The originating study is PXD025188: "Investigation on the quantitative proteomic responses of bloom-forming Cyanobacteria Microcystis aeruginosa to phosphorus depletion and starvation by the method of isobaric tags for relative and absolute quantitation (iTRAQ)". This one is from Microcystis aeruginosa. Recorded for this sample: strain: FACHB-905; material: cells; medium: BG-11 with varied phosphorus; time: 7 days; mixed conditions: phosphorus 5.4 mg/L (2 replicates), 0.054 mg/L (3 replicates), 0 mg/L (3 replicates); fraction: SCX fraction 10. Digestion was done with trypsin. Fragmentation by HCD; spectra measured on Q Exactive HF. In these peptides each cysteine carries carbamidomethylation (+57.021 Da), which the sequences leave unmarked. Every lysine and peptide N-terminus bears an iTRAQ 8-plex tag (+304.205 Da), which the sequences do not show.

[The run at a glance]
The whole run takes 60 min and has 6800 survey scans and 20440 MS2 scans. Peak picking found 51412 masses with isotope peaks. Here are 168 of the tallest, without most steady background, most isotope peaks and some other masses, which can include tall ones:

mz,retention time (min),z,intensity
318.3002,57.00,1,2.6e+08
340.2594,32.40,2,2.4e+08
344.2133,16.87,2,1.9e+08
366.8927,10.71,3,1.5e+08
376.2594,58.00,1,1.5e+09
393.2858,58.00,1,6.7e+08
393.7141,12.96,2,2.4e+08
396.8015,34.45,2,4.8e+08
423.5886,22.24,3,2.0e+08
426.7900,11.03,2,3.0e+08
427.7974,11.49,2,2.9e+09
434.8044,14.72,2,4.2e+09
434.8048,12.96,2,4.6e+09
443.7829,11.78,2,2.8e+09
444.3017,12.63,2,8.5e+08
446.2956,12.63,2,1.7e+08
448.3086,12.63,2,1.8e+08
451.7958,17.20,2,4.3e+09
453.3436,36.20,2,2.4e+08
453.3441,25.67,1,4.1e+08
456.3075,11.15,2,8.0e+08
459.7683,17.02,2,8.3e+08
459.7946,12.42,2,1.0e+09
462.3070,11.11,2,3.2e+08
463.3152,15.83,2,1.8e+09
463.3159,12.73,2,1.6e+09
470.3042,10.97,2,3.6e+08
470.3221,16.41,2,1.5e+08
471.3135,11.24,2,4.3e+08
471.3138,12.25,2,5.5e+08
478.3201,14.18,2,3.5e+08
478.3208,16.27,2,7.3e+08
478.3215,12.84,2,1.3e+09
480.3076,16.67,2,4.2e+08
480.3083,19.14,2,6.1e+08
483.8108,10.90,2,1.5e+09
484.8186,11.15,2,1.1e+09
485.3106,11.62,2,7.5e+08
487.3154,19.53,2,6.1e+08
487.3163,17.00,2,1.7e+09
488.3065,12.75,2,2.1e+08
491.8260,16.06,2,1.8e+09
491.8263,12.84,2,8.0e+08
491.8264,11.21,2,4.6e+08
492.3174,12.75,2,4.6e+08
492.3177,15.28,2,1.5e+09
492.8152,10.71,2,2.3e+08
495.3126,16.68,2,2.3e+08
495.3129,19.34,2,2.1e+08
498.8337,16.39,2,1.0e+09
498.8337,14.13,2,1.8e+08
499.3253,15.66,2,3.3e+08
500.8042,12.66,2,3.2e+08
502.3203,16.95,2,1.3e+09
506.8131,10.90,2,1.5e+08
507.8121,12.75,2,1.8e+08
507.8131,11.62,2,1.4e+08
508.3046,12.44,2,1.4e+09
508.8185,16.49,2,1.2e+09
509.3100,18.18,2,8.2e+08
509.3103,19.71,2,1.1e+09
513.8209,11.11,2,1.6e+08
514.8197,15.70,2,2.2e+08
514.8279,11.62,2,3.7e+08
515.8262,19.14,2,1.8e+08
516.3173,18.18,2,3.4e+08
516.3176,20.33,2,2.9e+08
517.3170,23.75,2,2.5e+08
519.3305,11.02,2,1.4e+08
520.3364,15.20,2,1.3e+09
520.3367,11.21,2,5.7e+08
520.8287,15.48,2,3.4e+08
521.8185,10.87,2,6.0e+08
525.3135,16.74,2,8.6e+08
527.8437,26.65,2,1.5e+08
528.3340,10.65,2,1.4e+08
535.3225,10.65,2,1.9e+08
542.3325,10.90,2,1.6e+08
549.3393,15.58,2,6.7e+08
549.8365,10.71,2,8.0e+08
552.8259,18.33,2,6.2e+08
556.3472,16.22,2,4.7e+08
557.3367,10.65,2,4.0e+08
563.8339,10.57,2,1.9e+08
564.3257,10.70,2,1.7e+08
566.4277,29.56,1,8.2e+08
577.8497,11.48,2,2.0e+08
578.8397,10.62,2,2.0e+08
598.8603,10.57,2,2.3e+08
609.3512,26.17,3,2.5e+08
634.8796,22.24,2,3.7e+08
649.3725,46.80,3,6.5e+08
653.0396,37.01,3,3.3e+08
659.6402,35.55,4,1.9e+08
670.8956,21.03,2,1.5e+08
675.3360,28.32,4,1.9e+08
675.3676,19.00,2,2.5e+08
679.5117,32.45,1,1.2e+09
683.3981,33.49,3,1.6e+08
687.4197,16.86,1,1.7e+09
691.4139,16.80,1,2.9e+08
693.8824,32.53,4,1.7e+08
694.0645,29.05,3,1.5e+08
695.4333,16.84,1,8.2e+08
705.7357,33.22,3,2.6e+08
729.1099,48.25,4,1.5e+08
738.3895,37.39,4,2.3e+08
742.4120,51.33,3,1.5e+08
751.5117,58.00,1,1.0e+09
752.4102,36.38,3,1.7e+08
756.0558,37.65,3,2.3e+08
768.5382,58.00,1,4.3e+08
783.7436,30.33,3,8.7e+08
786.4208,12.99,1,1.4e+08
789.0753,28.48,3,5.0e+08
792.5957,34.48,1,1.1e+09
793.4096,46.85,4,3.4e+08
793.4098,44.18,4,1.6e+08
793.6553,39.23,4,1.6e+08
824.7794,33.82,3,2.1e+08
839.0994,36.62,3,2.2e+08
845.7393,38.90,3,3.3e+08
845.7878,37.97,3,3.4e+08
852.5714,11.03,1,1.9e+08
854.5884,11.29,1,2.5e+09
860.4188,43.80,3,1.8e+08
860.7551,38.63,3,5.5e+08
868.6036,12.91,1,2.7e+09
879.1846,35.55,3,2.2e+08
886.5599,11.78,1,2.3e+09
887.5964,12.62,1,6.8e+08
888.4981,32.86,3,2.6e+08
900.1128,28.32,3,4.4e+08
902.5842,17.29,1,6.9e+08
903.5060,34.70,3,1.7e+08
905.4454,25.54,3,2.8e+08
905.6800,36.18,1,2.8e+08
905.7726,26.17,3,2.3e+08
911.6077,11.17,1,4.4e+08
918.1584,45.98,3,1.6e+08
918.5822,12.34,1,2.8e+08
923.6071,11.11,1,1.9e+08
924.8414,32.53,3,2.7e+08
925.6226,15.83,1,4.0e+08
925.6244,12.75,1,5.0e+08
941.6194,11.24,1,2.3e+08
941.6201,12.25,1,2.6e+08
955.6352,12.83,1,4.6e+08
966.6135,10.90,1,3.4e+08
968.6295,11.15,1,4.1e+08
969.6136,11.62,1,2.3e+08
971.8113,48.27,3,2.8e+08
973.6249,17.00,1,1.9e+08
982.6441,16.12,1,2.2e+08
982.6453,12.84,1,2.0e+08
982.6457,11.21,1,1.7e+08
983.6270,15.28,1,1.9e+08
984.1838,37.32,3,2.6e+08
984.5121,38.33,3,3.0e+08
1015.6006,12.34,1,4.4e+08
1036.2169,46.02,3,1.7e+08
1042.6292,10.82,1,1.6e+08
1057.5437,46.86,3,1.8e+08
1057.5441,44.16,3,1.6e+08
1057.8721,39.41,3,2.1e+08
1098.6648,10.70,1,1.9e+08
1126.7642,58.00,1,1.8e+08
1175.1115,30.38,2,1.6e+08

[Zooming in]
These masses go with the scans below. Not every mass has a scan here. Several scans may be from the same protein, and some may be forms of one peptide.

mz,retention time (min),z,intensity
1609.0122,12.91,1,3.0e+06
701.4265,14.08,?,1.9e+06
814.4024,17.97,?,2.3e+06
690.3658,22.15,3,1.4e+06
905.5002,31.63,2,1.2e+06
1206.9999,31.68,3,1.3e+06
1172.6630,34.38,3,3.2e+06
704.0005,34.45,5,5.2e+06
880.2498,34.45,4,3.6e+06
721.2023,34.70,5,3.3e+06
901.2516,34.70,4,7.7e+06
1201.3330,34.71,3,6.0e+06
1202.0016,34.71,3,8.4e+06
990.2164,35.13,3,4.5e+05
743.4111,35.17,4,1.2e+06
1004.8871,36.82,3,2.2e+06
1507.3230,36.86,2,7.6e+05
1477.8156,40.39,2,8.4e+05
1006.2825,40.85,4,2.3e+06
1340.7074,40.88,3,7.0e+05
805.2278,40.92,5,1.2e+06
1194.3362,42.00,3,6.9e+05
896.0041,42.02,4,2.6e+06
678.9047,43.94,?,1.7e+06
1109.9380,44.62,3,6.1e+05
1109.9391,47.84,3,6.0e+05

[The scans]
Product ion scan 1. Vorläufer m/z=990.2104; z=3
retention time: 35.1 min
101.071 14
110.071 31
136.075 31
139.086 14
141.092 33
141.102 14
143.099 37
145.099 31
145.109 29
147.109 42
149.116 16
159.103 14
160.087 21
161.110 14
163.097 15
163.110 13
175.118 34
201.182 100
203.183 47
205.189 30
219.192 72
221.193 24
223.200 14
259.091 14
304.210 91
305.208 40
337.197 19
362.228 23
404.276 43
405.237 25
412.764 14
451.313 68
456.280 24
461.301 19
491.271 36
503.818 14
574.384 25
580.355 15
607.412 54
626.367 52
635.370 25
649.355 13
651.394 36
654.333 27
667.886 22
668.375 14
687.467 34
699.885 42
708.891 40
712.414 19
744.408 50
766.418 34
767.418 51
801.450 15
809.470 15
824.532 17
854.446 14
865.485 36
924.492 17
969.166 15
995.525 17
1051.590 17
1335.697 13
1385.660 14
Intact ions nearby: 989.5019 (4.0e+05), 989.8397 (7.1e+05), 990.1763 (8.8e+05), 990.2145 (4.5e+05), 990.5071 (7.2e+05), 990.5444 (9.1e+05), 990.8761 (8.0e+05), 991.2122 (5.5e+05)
Peptide matches:
#1 VGILHSLSGTM[Oxidation]AISETSVVDAEK: 99%
Explained peaks:
- y1, 451.313
- y2, 580.355
- y3, 651.394
- y4, 766.418
- y5, 865.485
- y7, 1051.590
- b1, 404.276
- b2, 461.301
- b3, 574.384
- b4, 687.467
- b5, 824.532
- b5++, 412.764
- b6++, 456.280
- b10++, 635.370
- b11++, 708.891
- b12++, 744.408
- b7-H2O++, 503.818
- b10-H2O++, 626.367
- b11-H2O++, 699.885
- imm H, 110.071
- intact tag, 305.208

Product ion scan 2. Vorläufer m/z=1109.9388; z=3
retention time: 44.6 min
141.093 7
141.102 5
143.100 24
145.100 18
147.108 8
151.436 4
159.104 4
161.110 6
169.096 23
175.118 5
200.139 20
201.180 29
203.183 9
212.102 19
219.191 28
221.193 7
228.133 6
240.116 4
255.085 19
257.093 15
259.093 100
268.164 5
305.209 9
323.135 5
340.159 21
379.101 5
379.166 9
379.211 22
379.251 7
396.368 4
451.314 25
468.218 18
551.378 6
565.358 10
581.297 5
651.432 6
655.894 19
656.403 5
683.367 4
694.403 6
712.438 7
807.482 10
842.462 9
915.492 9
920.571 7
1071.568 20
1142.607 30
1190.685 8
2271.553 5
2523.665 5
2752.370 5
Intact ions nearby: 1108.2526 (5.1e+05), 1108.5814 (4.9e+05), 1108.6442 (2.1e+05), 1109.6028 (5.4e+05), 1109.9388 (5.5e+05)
Peptide matches:
#1 NIFYTGAAPNQQIEPAVTWLLENK picked at isotope +2: 80%
#2 NIFYTGAAPN[Deamidated]QQIEPAVTWLLENK picked at isotope +1: 5%
The 1 Da shift has two readings: isotope or deamidation.
Explained peaks, taking the likeliest candidate:
- y1, 451.314
- y2, 565.358
- y3, 694.403
- y4, 807.482
- y5, 920.571
- b4, 842.462
- b7, 1071.568
- b8, 1142.607
- intact tag, 305.209

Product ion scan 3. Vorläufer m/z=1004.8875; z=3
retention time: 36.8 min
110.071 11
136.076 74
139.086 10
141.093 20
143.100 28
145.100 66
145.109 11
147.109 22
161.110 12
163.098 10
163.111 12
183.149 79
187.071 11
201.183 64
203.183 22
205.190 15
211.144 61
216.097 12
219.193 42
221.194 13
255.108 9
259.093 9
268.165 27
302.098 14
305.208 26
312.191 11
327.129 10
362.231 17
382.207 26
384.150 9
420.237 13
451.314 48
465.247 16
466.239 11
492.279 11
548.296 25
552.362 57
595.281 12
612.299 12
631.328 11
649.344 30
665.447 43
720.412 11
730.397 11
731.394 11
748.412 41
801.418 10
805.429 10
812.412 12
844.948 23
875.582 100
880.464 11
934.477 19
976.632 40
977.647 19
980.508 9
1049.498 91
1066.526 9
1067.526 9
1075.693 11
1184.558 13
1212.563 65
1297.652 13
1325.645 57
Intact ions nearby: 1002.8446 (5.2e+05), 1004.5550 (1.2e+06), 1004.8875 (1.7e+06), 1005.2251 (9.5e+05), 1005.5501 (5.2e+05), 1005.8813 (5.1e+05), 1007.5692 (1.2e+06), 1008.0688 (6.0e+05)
Peptide matches:
#1 GGETVGEDYLPLGNTEVTPIITK picked at isotope +1: 95%
Explained peaks:
- y1, 451.314
- y2, 552.362
- y3, 665.447
- y5, 875.582
- y6, 976.632
- y7, 1075.693
- b1, 362.231
- b3, 548.296
- b4, 649.344
- b5, 748.412
- b6, 805.429
- b7, 934.477
- b8, 1049.498
- b9, 1212.563
- b10, 1325.645
- b4-H2O, 631.328
- b5-H2O, 730.397
- a5, 720.412
- a10, 1297.652
- internal-LP-CO, 183.149
- internal-GE, 187.071
- internal-LP, 211.144
- internal-NT, 216.097
- internal-PLG, 268.165
- internal-GED, 302.098
- internal-TPI, 312.191
- internal-PLGN, 382.207
- internal-PLGNTE, 612.299
- imm Y, 136.076
- b5-H2O M+1, 731.394

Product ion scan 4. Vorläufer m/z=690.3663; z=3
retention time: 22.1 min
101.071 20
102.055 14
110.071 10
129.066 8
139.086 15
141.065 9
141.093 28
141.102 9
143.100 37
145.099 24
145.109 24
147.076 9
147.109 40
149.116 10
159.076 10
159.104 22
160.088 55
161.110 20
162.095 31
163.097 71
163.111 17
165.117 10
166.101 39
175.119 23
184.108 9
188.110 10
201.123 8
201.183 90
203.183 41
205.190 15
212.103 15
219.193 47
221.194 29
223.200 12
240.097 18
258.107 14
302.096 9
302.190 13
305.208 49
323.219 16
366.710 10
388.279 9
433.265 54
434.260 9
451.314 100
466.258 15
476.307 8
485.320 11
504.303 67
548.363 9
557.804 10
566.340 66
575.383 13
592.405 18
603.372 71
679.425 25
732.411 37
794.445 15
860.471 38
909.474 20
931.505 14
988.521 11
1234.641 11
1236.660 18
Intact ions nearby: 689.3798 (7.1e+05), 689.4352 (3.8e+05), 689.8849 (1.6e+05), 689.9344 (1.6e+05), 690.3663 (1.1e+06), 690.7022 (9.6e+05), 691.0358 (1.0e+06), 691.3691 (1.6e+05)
Peptide matches:
#1 QAVEQAGTADDLDK: 99%
Explained peaks:
- y1, 451.314
- y2, 566.340
- y3, 679.425
- y4, 794.445
- y5, 909.474
- b1, 433.265
- b2, 504.303
- b3, 603.372
- b4, 732.411
- b5, 860.471
- b6, 931.505
- b7, 988.521
- a2, 476.307
- a3, 575.383
- internal-ADD, 302.096
- imm Q, 101.071
- imm E, 102.055
- intact tag, 305.208

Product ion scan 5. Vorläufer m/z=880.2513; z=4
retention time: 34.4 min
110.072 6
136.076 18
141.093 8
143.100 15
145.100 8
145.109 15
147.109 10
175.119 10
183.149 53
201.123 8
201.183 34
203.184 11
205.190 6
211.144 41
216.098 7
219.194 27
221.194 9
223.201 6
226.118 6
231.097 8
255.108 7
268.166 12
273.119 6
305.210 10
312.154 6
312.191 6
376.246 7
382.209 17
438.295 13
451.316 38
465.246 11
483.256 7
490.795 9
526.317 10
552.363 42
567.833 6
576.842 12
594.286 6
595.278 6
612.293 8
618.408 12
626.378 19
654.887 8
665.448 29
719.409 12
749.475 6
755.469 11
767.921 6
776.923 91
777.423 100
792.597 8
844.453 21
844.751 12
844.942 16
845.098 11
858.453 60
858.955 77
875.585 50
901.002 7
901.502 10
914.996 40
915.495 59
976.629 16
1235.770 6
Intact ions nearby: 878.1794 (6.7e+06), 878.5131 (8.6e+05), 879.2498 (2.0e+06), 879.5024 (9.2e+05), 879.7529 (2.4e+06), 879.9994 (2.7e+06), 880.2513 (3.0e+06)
Peptide matches:
#1 AKGGETVGEDYLPLGNTEVTPIITK picked at isotope +3: 95%
#2 AKGGETVGEDYLPLGN[Deamidated]TEVTPIITK picked at isotope +2: 5%
The 1 Da shift has two readings: isotope or deamidation.
Explained peaks, taking the likeliest candidate:
- y1, 451.316
- y2, 552.363
- y3, 665.448
- y5, 875.585
- y5++, 438.295
- y6, 976.629
- b1, 376.246
- b5++, 526.317
- b6++, 576.842
- b7++, 626.378
- b8++, 654.887
- b9++, 719.409
- b10++, 776.923
- b11++, 858.453
- b12++, 914.996
- b6-H2O++, 567.833
- b10-H2O++, 767.921
- internal-GNT-H2O, 255.108
- internal-PLG, 268.166
- internal-GNT, 273.119
- internal-TPI, 312.191
- internal-PLGN, 382.209
- internal-PLGNT, 483.256
- internal-PLGNTE, 612.293
- imm Y, 136.076
- intact tag, 305.210
- b10++ M+1, 777.423
- b11++ M+1, 858.955
- b12++ M+1, 915.495

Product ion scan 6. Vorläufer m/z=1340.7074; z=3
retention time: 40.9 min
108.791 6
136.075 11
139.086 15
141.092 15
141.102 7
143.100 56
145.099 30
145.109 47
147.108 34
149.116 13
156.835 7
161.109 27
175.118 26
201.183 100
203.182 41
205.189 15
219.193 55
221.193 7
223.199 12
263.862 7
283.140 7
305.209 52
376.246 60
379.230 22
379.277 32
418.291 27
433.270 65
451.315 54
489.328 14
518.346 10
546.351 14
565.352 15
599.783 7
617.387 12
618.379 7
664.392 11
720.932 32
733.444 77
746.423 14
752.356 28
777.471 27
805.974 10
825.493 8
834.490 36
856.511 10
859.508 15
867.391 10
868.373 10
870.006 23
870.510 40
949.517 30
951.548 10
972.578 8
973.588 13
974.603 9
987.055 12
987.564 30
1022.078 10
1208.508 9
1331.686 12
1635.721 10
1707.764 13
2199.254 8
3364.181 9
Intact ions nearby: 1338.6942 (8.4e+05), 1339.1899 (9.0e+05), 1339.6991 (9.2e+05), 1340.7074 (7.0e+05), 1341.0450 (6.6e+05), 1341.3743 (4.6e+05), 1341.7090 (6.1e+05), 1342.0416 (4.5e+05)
Peptide matches:
#1 QIGKEYLLGQYACWNYFQTVDTPANK: 99%
Explained peaks:
- y1, 451.315
- y2, 565.352
- y4, 733.444
- y5, 834.490
- y6, 949.517
- b1, 433.270
- b2, 546.351
- b4++, 518.346
- b6++, 664.392
- b7++, 720.932
- b8++, 777.471
- b9++, 805.974
- b10++, 870.006
- b11++, 951.548
- b12++, 987.055
- y3-H2O, 618.379
- internal-PAN, 283.140
- imm Y, 136.075
- intact tag, 305.209
- b10++ M+1, 870.510

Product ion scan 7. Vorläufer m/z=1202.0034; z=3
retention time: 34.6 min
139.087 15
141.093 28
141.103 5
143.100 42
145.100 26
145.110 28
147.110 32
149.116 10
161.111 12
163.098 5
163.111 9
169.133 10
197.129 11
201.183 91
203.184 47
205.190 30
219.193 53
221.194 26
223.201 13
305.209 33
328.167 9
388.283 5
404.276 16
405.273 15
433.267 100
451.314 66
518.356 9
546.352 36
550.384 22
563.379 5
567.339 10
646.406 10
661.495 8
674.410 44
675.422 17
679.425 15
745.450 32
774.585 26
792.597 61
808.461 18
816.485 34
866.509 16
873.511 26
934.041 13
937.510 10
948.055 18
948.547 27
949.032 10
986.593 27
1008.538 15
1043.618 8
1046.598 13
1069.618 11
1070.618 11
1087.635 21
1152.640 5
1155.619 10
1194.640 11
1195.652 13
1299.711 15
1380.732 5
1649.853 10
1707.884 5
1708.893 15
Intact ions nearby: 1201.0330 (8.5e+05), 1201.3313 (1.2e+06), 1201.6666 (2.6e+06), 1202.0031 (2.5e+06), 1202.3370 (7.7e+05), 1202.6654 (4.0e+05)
Peptide matches:
#1 QLQAAGLTPDKYPVMSVSVAEEEVK picked at isotope +2: 99%
Explained peaks:
- y1, 451.314
- y2, 550.384
- y3, 679.425
- y4, 808.461
- y5, 937.510
- y6, 1008.538
- y8, 1194.640
- y10, 1380.732
- y13, 1707.884
- b1, 433.267
- b2, 546.352
- b3, 674.410
- b4, 745.450
- b5, 816.485
- b6, 873.511
- b7, 986.593
- b8, 1087.635
- b10, 1299.711
- b11++, 866.509
- b12++, 948.055
- b8-H2O, 1069.618
- b8-NH3, 1070.618
- a1, 405.273
- a2, 518.356
- a3, 646.406
- precursor-NH3+++, 1195.652
- internal-PV-CO, 169.133
- internal-PV, 197.129
- internal-PVM, 328.167
- intact tag, 305.209
- y13 M+1, 1708.893

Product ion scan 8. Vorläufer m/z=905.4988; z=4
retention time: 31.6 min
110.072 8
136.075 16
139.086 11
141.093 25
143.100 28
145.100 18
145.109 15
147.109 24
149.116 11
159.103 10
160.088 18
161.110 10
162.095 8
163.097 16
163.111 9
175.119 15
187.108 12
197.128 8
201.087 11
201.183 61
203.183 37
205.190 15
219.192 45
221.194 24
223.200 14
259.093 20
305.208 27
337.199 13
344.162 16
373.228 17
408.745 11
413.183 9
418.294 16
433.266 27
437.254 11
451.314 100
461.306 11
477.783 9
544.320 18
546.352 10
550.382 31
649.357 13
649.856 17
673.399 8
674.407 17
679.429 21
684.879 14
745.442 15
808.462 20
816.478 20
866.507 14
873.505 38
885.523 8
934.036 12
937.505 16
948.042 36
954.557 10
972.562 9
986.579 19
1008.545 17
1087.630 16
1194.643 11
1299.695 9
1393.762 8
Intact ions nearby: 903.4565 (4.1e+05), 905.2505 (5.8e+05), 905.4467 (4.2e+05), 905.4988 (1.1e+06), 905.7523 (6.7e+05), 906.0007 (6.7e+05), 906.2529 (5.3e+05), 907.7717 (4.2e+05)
Peptide matches:
#1 QLQAAGLTPDKYPVM[Oxidation]SVSVAEEEVK picked at isotope +1: 99%
Explained peaks:
- y1, 451.314
- y2, 550.382
- y3, 679.429
- y4, 808.462
- y5, 937.505
- y6, 1008.545
- y8, 1194.643
- b1, 433.266
- b2, 546.352
- b3, 674.407
- b4, 745.442
- b5, 816.478
- b6, 873.505
- b7, 986.579
- b8, 1087.630
- b10, 1299.695
- b11++, 866.507
- b12++, 948.042
- internal-PVM[Oxidation], 344.162
- imm Y, 136.075
- intact tag, 305.208

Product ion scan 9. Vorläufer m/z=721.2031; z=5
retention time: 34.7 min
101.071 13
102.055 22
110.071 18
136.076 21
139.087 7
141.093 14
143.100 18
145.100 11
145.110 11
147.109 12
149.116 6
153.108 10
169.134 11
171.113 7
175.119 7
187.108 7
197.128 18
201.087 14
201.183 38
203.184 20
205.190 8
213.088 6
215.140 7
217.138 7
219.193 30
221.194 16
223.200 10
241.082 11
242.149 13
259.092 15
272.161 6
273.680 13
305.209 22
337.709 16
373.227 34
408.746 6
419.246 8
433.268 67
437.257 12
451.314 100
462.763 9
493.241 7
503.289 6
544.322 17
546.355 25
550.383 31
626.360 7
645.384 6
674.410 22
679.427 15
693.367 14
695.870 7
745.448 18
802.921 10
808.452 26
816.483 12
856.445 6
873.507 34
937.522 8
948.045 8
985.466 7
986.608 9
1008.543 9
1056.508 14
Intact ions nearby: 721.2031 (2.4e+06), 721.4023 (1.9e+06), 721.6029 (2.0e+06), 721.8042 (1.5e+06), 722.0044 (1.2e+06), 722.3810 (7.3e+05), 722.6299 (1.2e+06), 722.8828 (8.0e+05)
Peptide matches:
#1 QLQAAGLTPDKYPVMSVSVAEEEVK: 99%
Explained peaks:
- y1, 451.314
- y2, 550.383
- y3, 679.427
- y5, 937.522
- y6, 1008.543
- b1, 433.268
- b2, 546.355
- b3, 674.410
- b4, 745.448
- b5, 816.483
- b6, 873.507
- b7, 986.608
- b12++, 948.045
- internal-AGL, 242.149
- internal-GLT, 272.161
- internal-PDK, 645.384
- internal-PDKY, 808.452
- imm Q, 101.071
- imm E, 102.055
- imm Y, 136.076
- intact tag, 305.209

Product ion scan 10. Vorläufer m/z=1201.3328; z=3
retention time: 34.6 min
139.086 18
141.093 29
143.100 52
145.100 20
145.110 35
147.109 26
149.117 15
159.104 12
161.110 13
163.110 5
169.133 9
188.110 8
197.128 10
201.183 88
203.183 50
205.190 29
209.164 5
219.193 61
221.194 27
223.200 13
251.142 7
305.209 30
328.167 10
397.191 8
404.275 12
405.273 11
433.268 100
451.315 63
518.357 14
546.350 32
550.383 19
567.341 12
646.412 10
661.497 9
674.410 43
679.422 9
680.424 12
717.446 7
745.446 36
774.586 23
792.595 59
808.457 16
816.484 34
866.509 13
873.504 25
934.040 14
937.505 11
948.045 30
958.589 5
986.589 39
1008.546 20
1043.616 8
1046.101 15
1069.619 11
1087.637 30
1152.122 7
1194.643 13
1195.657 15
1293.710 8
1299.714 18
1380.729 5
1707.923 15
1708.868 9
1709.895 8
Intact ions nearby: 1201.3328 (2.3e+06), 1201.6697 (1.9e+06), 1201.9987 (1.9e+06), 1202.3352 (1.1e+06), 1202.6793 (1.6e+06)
The same neutral mass as scan 9, at another charge and at about the same time. The peaks in common include scan 9's b6, b7, b12++, y1, y2, y3, y5 and y6.
Peptide matches:
#1 QLQAAGLTPDKYPVMSVSVAEEEVK: 99%
Explained peaks:
- y1, 451.315
- y2, 550.383
- y3, 679.422
- y5, 937.505
- y6, 1008.546
- y8, 1194.643
- y9, 1293.710
- b1, 433.268
- b2, 546.350
- b3, 674.410
- b4, 745.446
- b5, 816.484
- b6, 873.504
- b7, 986.589
- b8, 1087.637
- b10, 1299.714
- b11++, 866.509
- b12++, 948.045
- b14++, 1046.101
- b8-H2O, 1069.619
- a1, 405.273
- a2, 518.357
- a3, 646.412
- a7, 958.589
- precursor-NH3+++, 1195.657
- internal-PV-CO, 169.133
- internal-PV, 197.128
- internal-PVM, 328.167
- intact tag, 305.209

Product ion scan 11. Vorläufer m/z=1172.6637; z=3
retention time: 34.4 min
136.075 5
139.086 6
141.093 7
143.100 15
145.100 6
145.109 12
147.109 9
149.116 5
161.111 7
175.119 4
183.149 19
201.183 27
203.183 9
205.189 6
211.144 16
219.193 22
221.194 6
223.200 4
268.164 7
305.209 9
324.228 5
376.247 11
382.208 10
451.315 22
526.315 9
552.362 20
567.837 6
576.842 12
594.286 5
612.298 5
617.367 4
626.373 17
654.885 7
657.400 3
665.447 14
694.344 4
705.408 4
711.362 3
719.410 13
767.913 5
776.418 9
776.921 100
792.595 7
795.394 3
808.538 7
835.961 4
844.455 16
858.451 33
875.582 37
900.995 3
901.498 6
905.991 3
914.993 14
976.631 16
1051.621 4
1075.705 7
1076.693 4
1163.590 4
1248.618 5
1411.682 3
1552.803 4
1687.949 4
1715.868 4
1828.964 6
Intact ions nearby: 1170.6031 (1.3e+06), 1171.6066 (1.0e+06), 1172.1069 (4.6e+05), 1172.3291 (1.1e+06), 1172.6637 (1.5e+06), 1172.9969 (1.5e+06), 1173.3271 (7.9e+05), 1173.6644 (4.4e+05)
Peptide matches:
#1 AKGGETVGEDYLPLGNTEVTPIITK picked at isotope +1: 80%
#2 AKGGETVGEDYLPLGN[Deamidated]TEVTPIITK: 15%
The 1 Da shift has two readings: isotope or deamidation.
Explained peaks, taking the likeliest candidate:
- y1, 451.315
- y2, 552.362
- y3, 665.447
- y5, 875.582
- y6, 976.631
- y7, 1075.705
- b1, 376.247
- b2, 808.538
- b5, 1051.621
- b5++, 526.315
- b6++, 576.842
- b7++, 626.373
- b8++, 654.885
- b9++, 719.410
- b10++, 776.921
- b11++, 858.451
- b12, 1828.964
- b12++, 914.993
- b6-H2O++, 567.837
- b7-H2O++, 617.367
- b10-H2O++, 767.913
- b12-H2O++, 905.991
- internal-LP-CO, 183.149
- internal-LP, 211.144
- internal-PLG, 268.164
- internal-LPL, 324.228
- internal-PLGN, 382.208
- internal-PLGNTE, 612.298
- imm Y, 136.075
- intact tag, 305.209

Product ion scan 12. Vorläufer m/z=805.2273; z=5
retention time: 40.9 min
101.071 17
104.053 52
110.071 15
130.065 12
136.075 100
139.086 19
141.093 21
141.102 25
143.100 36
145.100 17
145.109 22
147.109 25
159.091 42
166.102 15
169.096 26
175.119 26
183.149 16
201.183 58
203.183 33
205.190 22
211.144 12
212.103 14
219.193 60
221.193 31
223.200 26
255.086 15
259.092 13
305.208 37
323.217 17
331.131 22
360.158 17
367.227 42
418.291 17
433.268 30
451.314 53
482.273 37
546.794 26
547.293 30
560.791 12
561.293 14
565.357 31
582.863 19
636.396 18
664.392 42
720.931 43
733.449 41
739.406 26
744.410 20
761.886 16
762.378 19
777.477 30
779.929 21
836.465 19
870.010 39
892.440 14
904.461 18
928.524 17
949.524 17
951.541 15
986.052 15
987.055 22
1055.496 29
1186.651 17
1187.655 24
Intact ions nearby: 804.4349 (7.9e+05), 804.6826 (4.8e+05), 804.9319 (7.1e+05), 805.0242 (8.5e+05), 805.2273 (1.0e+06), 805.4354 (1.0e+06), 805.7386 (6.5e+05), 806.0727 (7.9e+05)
Peptide matches:
#1 QIGKEYLLGQYACWNYFQTVDTPANK picked at isotope +2: 85%
#2 QIGKEYLLGQYACWN[Deamidated]YFQTVDTPANK picked at isotope +1: 10%
The 1 Da shift has two readings: isotope or deamidation.
Explained peaks, taking the likeliest candidate:
- y1, 451.314
- y2, 565.357
- y3, 636.396
- y4, 733.449
- y4++, 367.227
- y6, 949.524
- b1, 433.268
- b5++, 582.863
- b6++, 664.392
- b7++, 720.931
- b8++, 777.477
- b10++, 870.010
- b11++, 951.541
- b12++, 987.055
- imm Q, 101.071
- imm Y, 136.075
- imm W, 159.091

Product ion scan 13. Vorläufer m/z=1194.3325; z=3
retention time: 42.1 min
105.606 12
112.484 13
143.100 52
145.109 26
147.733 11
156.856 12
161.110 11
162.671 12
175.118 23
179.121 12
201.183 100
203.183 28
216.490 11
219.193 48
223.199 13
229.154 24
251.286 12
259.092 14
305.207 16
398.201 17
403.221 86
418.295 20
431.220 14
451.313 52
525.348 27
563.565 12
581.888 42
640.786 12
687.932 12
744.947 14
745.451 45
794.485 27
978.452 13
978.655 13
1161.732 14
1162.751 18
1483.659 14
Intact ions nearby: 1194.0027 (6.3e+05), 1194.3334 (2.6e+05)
Peptide matches:
#1 IKQALPDGGVIFNTLN[Deamidated]GDSNVAFFK picked at isotope +2: 55%
#2 IKQALPDGGVIFN[Deamidated]TLNGDSNVAFFK picked at isotope +2: 20%
#3 IKQALPDGGVIFNTLNGDSN[Deamidated]VAFFK picked at isotope +2: 10%
#4 IKQALPDGGVIFNTLNGDSNVAFFK picked at isotope +3: 5%
The 1 Da shift has two readings: isotope or deamidation.
Explained peaks, taking the likeliest candidate:
- y1, 451.313
- y3, 745.451
- b1, 418.295
- b3, 978.655
- b4++, 525.348
- b5++, 581.888
- b7++, 687.932
- b9++, 744.947
- b10++, 794.485

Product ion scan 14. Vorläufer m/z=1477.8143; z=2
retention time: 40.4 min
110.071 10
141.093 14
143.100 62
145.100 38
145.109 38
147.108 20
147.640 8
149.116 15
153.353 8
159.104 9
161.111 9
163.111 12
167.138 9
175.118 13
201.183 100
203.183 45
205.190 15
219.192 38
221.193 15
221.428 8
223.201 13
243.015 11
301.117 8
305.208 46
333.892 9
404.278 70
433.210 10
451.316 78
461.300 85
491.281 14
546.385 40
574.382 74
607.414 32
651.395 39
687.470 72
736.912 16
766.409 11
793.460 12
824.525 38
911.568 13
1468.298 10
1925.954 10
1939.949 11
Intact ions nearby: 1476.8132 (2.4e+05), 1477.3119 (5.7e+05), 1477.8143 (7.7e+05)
Peptide matches:
#1 VGILHSLSGTMAISETSVVDAEK picked at isotope +2: 90%
Explained peaks:
- y1, 451.316
- y3, 651.395
- b1, 404.278
- b2, 461.300
- b3, 574.382
- b4, 687.470
- b5, 824.525
- a3, 546.385
- precursor-NH3++, 1468.298
- imm H, 110.071

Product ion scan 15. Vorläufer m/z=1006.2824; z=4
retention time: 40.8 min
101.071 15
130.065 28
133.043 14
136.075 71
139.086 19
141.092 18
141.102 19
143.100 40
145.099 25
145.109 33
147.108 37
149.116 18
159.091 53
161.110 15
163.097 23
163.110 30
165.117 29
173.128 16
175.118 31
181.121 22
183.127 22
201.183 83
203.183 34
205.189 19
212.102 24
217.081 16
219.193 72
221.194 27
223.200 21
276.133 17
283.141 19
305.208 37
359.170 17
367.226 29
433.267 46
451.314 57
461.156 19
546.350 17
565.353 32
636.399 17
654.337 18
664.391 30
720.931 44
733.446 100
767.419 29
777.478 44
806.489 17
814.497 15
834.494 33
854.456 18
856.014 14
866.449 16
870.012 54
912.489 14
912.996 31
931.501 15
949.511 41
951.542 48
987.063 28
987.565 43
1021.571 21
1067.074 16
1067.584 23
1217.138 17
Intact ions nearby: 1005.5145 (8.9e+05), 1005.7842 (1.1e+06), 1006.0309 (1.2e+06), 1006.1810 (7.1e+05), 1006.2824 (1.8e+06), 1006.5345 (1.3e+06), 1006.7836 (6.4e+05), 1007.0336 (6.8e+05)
Peptide matches:
#1 QIGKEYLLGQYACWNYFQTVDTPANK picked at isotope +2: 95%
Explained peaks:
- y1, 451.314
- y2, 565.353
- y3, 636.399
- y4, 733.446
- y4++, 367.226
- y5, 834.494
- y6, 949.511
- b1, 433.267
- b2, 546.350
- b6++, 664.391
- b7++, 720.931
- b8++, 777.478
- b10++, 870.012
- b11++, 951.542
- b12++, 987.063
- b13++, 1067.074
- b15++, 1217.138
- y6-H2O, 931.501
- internal-DT, 217.081
- internal-FQ, 276.133
- internal-CWN, 461.156
- imm Q, 101.071
- imm C(cam), 133.043
- imm Y, 136.075
- imm W, 159.091
- intact tag, 305.208
- b12++ M+1, 987.565
- b13++ M+1, 1067.584

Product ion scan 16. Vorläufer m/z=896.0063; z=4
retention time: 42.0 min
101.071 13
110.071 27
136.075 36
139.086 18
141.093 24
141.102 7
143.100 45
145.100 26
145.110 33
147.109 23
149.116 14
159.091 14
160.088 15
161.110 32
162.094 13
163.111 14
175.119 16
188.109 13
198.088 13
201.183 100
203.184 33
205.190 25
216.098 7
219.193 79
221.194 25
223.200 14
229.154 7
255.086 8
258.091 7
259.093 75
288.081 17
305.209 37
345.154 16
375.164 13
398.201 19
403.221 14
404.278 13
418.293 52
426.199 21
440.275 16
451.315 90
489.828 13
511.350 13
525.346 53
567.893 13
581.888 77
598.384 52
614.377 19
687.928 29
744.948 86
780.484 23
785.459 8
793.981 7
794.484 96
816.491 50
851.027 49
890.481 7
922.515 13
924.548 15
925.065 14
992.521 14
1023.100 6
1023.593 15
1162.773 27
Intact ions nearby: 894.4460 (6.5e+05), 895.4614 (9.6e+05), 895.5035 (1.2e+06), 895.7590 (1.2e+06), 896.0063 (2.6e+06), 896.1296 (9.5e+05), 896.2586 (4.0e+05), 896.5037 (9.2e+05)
Peptide matches:
#1 IKQALPDGGVIFNTLN[Deamidated]GDSNVAFFK picked at isotope +2: 60%
#2 IKQALPDGGVIFNTLNGDSNVAFFK picked at isotope +3: 15%
#3 IKQALPDGGVIFN[Deamidated]TLNGDSNVAFFK picked at isotope +2: 10%
#4 IKQALPDGGVIFNTLNGDSN[Deamidated]VAFFK picked at isotope +2: 5%
The 1 Da shift has two readings: isotope or deamidation.
Explained peaks, taking the likeliest candidate:
- y1, 451.315
- y2, 598.384
- y4, 816.491
- b1, 418.293
- b3++, 489.828
- b4++, 525.346
- b5, 1162.773
- b5++, 581.888
- b7++, 687.928
- b9++, 744.948
- b10++, 794.484
- b11++, 851.027
- b12++, 924.548
- b14-H2O++, 1023.100
- b14-NH3++, 1023.593
- internal-N[Deamidated]GD, 288.081
- internal-PDGGV, 426.199
- imm Q, 101.071
- intact tag, 305.209

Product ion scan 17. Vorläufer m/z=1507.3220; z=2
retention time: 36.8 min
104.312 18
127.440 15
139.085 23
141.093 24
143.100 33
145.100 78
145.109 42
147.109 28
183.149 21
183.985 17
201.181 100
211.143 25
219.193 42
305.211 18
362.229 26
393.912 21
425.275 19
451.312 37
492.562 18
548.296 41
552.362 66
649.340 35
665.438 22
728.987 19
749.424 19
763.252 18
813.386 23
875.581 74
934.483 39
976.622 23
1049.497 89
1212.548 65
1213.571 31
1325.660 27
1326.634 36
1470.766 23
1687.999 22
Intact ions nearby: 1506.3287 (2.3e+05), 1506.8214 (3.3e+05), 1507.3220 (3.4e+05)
Peptide matches:
#1 GGETVGEDYLPLGNTEVTPIITK picked at isotope +2: 95%
Explained peaks:
- y1, 451.312
- y2, 552.362
- y3, 665.438
- y5, 875.581
- y6, 976.622
- b1, 362.229
- b3, 548.296
- b4, 649.340
- b7, 934.483
- b8, 1049.497
- b9, 1212.548
- b10, 1325.660
- internal-LP-CO, 183.149
- internal-LP, 211.143
- internal-TPII, 425.275
- intact tag, 305.211

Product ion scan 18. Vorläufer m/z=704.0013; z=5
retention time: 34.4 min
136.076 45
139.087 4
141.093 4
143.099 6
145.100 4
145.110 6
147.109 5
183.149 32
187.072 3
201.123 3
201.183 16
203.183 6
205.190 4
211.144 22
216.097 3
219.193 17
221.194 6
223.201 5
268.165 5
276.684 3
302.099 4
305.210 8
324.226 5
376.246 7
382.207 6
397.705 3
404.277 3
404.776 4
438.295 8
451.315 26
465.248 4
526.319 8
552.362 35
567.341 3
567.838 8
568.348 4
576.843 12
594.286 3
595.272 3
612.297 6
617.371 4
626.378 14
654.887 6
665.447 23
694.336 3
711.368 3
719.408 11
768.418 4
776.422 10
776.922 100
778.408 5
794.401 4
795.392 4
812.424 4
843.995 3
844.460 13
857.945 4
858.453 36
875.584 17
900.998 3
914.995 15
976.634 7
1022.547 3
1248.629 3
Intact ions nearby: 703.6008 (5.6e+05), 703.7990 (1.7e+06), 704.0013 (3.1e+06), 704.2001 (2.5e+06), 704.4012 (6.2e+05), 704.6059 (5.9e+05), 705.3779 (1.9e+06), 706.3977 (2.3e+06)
Peptide matches:
#1 AKGGETVGEDYLPLGNTEVTPIITK picked at isotope +1: 98%
Explained peaks:
- y1, 451.315
- y2, 552.362
- y2++, 276.684
- y3, 665.447
- y5, 875.584
- y5++, 438.295
- y6, 976.634
- y13++, 843.995
- b1, 376.246
- b2++, 404.776
- b5++, 526.319
- b6++, 576.843
- b7++, 626.378
- b8++, 654.887
- b9++, 719.408
- b10++, 776.922
- b11++, 858.453
- b12++, 914.995
- b6-H2O++, 567.838
- b7-H2O++, 617.371
- internal-LP-CO, 183.149
- internal-GE, 187.072
- internal-TV, 201.123
- internal-LP, 211.144
- internal-NT, 216.097
- internal-PLG, 268.165
- internal-GED, 302.099
- internal-LPL, 324.226
- internal-PLGN, 382.207
- internal-PLGNTE, 612.297
- imm Y, 136.076
- intact tag, 305.210

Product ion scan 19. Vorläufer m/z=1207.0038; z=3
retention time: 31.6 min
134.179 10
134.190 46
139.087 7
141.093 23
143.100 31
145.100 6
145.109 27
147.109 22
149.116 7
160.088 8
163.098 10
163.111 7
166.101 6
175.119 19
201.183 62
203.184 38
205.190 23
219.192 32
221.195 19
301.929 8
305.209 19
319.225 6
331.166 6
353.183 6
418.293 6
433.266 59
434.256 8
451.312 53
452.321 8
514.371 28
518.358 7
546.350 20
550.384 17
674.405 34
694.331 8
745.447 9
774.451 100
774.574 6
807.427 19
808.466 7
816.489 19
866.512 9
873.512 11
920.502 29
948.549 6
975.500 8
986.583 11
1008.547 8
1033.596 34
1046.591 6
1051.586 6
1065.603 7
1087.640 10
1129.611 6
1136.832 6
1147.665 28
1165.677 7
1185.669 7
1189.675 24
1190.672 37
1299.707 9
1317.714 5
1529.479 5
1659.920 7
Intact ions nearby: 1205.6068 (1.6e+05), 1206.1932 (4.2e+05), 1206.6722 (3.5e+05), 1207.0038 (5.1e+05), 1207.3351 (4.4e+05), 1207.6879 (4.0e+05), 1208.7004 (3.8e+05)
Peptide matches:
#1 QLQAAGLTPDKYPVM[Oxidation]SVSVAEEEVK picked at isotope +1: 99%
Explained peaks:
- y1, 451.312
- y2, 550.384
- y4, 808.466
- y6, 1008.547
- b1, 433.266
- b2, 546.350
- b3, 674.405
- b4, 745.447
- b5, 816.489
- b6, 873.512
- b7, 986.583
- b8, 1087.640
- b10, 1299.707
- b11++, 866.512
- y5-NH3, 920.502
- a2, 518.358
- intact tag, 305.209

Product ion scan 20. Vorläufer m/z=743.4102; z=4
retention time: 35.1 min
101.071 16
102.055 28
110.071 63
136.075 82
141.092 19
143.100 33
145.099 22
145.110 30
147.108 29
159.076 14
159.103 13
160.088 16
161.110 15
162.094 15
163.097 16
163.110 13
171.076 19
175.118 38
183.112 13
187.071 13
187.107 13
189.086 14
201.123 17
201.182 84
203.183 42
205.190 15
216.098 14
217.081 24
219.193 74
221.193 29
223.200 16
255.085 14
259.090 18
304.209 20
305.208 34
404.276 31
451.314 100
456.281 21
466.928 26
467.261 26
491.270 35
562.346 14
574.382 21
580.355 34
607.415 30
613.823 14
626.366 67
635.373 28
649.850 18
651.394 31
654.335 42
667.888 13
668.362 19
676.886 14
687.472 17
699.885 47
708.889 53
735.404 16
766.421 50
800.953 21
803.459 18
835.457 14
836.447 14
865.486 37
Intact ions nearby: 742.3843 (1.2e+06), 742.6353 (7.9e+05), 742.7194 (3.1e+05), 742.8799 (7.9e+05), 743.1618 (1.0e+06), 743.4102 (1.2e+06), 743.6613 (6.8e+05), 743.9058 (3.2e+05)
Peptide matches:
#1 VGILHSLSGTM[Oxidation]AISETSVVDAEK picked at isotope +2: 99%
Explained peaks:
- y1, 451.314
- y2, 580.355
- y3, 651.394
- y4, 766.421
- y5, 865.486
- b1, 404.276
- b3, 574.382
- b4, 687.472
- b6++, 456.281
- b10++, 635.373
- b11++, 708.889
- b13++, 800.953
- y2-H2O, 562.346
- b10-H2O++, 626.366
- b11-H2O++, 699.885
- b12-H2O++, 735.404
- b14-H2O++, 835.457
- imm E, 102.055
- imm H, 110.071
- intact tag, 305.208

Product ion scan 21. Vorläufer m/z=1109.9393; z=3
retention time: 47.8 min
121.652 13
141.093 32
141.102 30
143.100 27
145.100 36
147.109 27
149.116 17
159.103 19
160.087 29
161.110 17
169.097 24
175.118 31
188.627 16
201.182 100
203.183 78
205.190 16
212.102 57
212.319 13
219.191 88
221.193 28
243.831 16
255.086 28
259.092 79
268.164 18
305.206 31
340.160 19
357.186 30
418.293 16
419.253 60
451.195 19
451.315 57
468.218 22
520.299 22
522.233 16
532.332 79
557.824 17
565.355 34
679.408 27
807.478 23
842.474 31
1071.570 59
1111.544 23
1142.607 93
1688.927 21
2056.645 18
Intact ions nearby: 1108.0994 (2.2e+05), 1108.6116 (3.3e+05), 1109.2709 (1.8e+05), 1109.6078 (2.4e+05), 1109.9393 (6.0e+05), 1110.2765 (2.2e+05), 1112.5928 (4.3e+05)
Peptide matches:
#1 NIFYTGAAPNQQIEPAVTWLLENK picked at isotope +2: 80%
#2 NIFYTGAAPN[Deamidated]QQIEPAVTWLLENK picked at isotope +1: 5%
The 1 Da shift has two readings: isotope or deamidation.
Explained peaks, taking the likeliest candidate:
- y1, 451.315
- y2, 565.355
- y4, 807.478
- b1, 419.253
- b2, 532.332
- b3, 679.408
- b4, 842.474
- b7, 1071.570
- b8, 1142.607
- internal-PAV, 268.164
- internal-PNQ, 340.160
- internal-PNQQ, 468.218

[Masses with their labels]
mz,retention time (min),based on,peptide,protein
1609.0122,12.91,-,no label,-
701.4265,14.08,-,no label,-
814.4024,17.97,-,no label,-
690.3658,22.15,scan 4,QAVEQAGTADDLDK,ABC-type urea transport system substrate-binding protein (B0JPD3)
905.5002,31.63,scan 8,QLQAAGLTPDKYPVM[Oxidation]SVSVAEEEVK picked at isotope +1,ABC-type urea transport system substrate-binding protein (B0JPD3)
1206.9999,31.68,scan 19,QLQAAGLTPDKYPVM[Oxidation]SVSVAEEEVK picked at isotope +1,ABC-type urea transport system substrate-binding protein (B0JPD3)
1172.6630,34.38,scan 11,AKGGETVGEDYLPLGNTEVTPIITK picked at isotope +1 (uncertain),ABC-type urea transport system substrate-binding protein (B0JPD3)
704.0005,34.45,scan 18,AKGGETVGEDYLPLGNTEVTPIITK picked at isotope +1,ABC-type urea transport system substrate-binding protein (B0JPD3)
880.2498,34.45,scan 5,AKGGETVGEDYLPLGNTEVTPIITK picked at isotope +3,ABC-type urea transport system substrate-binding protein (B0JPD3)
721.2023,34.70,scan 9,QLQAAGLTPDKYPVMSVSVAEEEVK,ABC-type urea transport system substrate-binding protein (B0JPD3)
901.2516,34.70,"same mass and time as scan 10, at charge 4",QLQAAGLTPDKYPVMSVSVAEEEVK,ABC-type urea transport system substrate-binding protein (B0JPD3)
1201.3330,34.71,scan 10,QLQAAGLTPDKYPVMSVSVAEEEVK,ABC-type urea transport system substrate-binding protein (B0JPD3)
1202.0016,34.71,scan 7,QLQAAGLTPDKYPVMSVSVAEEEVK picked at isotope +2,ABC-type urea transport system substrate-binding protein (B0JPD3)
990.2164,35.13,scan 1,VGILHSLSGTM[Oxidation]AISETSVVDAEK,ABC-type urea transport system substrate-binding protein (B0JPD3)
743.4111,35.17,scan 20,VGILHSLSGTM[Oxidation]AISETSVVDAEK picked at isotope +2,ABC-type urea transport system substrate-binding protein (B0JPD3)
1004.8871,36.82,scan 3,GGETVGEDYLPLGNTEVTPIITK picked at isotope +1,ABC-type urea transport system substrate-binding protein (B0JPD3)
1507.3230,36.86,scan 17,GGETVGEDYLPLGNTEVTPIITK picked at isotope +2,ABC-type urea transport system substrate-binding protein (B0JPD3)
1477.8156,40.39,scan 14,VGILHSLSGTMAISETSVVDAEK picked at isotope +2,ABC-type urea transport system substrate-binding protein (B0JPD3)
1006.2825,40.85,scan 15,QIGKEYLLGQYACWNYFQTVDTPANK picked at isotope +2,ABC-type urea transport system substrate-binding protein (B0JPD3)
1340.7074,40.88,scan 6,QIGKEYLLGQYACWNYFQTVDTPANK,ABC-type urea transport system substrate-binding protein (B0JPD3)
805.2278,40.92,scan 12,QIGKEYLLGQYACWNYFQTVDTPANK picked at isotope +2,ABC-type urea transport system substrate-binding protein (B0JPD3)
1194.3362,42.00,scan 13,IKQALPDGGVIFNTLN[Deamidated]GDSNVAFFK picked at isotope +2 (uncertain),ABC-type urea transport system substrate-binding protein (B0JPD3)
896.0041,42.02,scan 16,IKQALPDGGVIFNTLN[Deamidated]GDSNVAFFK picked at isotope +2 (uncertain),ABC-type urea transport system substrate-binding protein (B0JPD3)
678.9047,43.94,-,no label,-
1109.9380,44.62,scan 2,NIFYTGAAPNQQIEPAVTWLLENK picked at isotope +2 (uncertain),ABC-type urea transport system substrate-binding protein (B0JPD3)
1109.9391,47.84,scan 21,NIFYTGAAPNQQIEPAVTWLLENK picked at isotope +2 (uncertain),ABC-type urea transport system substrate-binding protein (B0JPD3)

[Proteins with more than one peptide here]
- Scans 1, 2, 3, 4, 5, 6, 7, 8, 9, 10, 11, 12, 13, 14, 15, 16, 17, 18, 19, 20 and 21: 8 peptides of ABC-type urea transport system substrate-binding protein (MAE_06220, B0JPD3). These scans cover residues 54-76, 160-183, 210-310 and 342-355 of its 438 residues.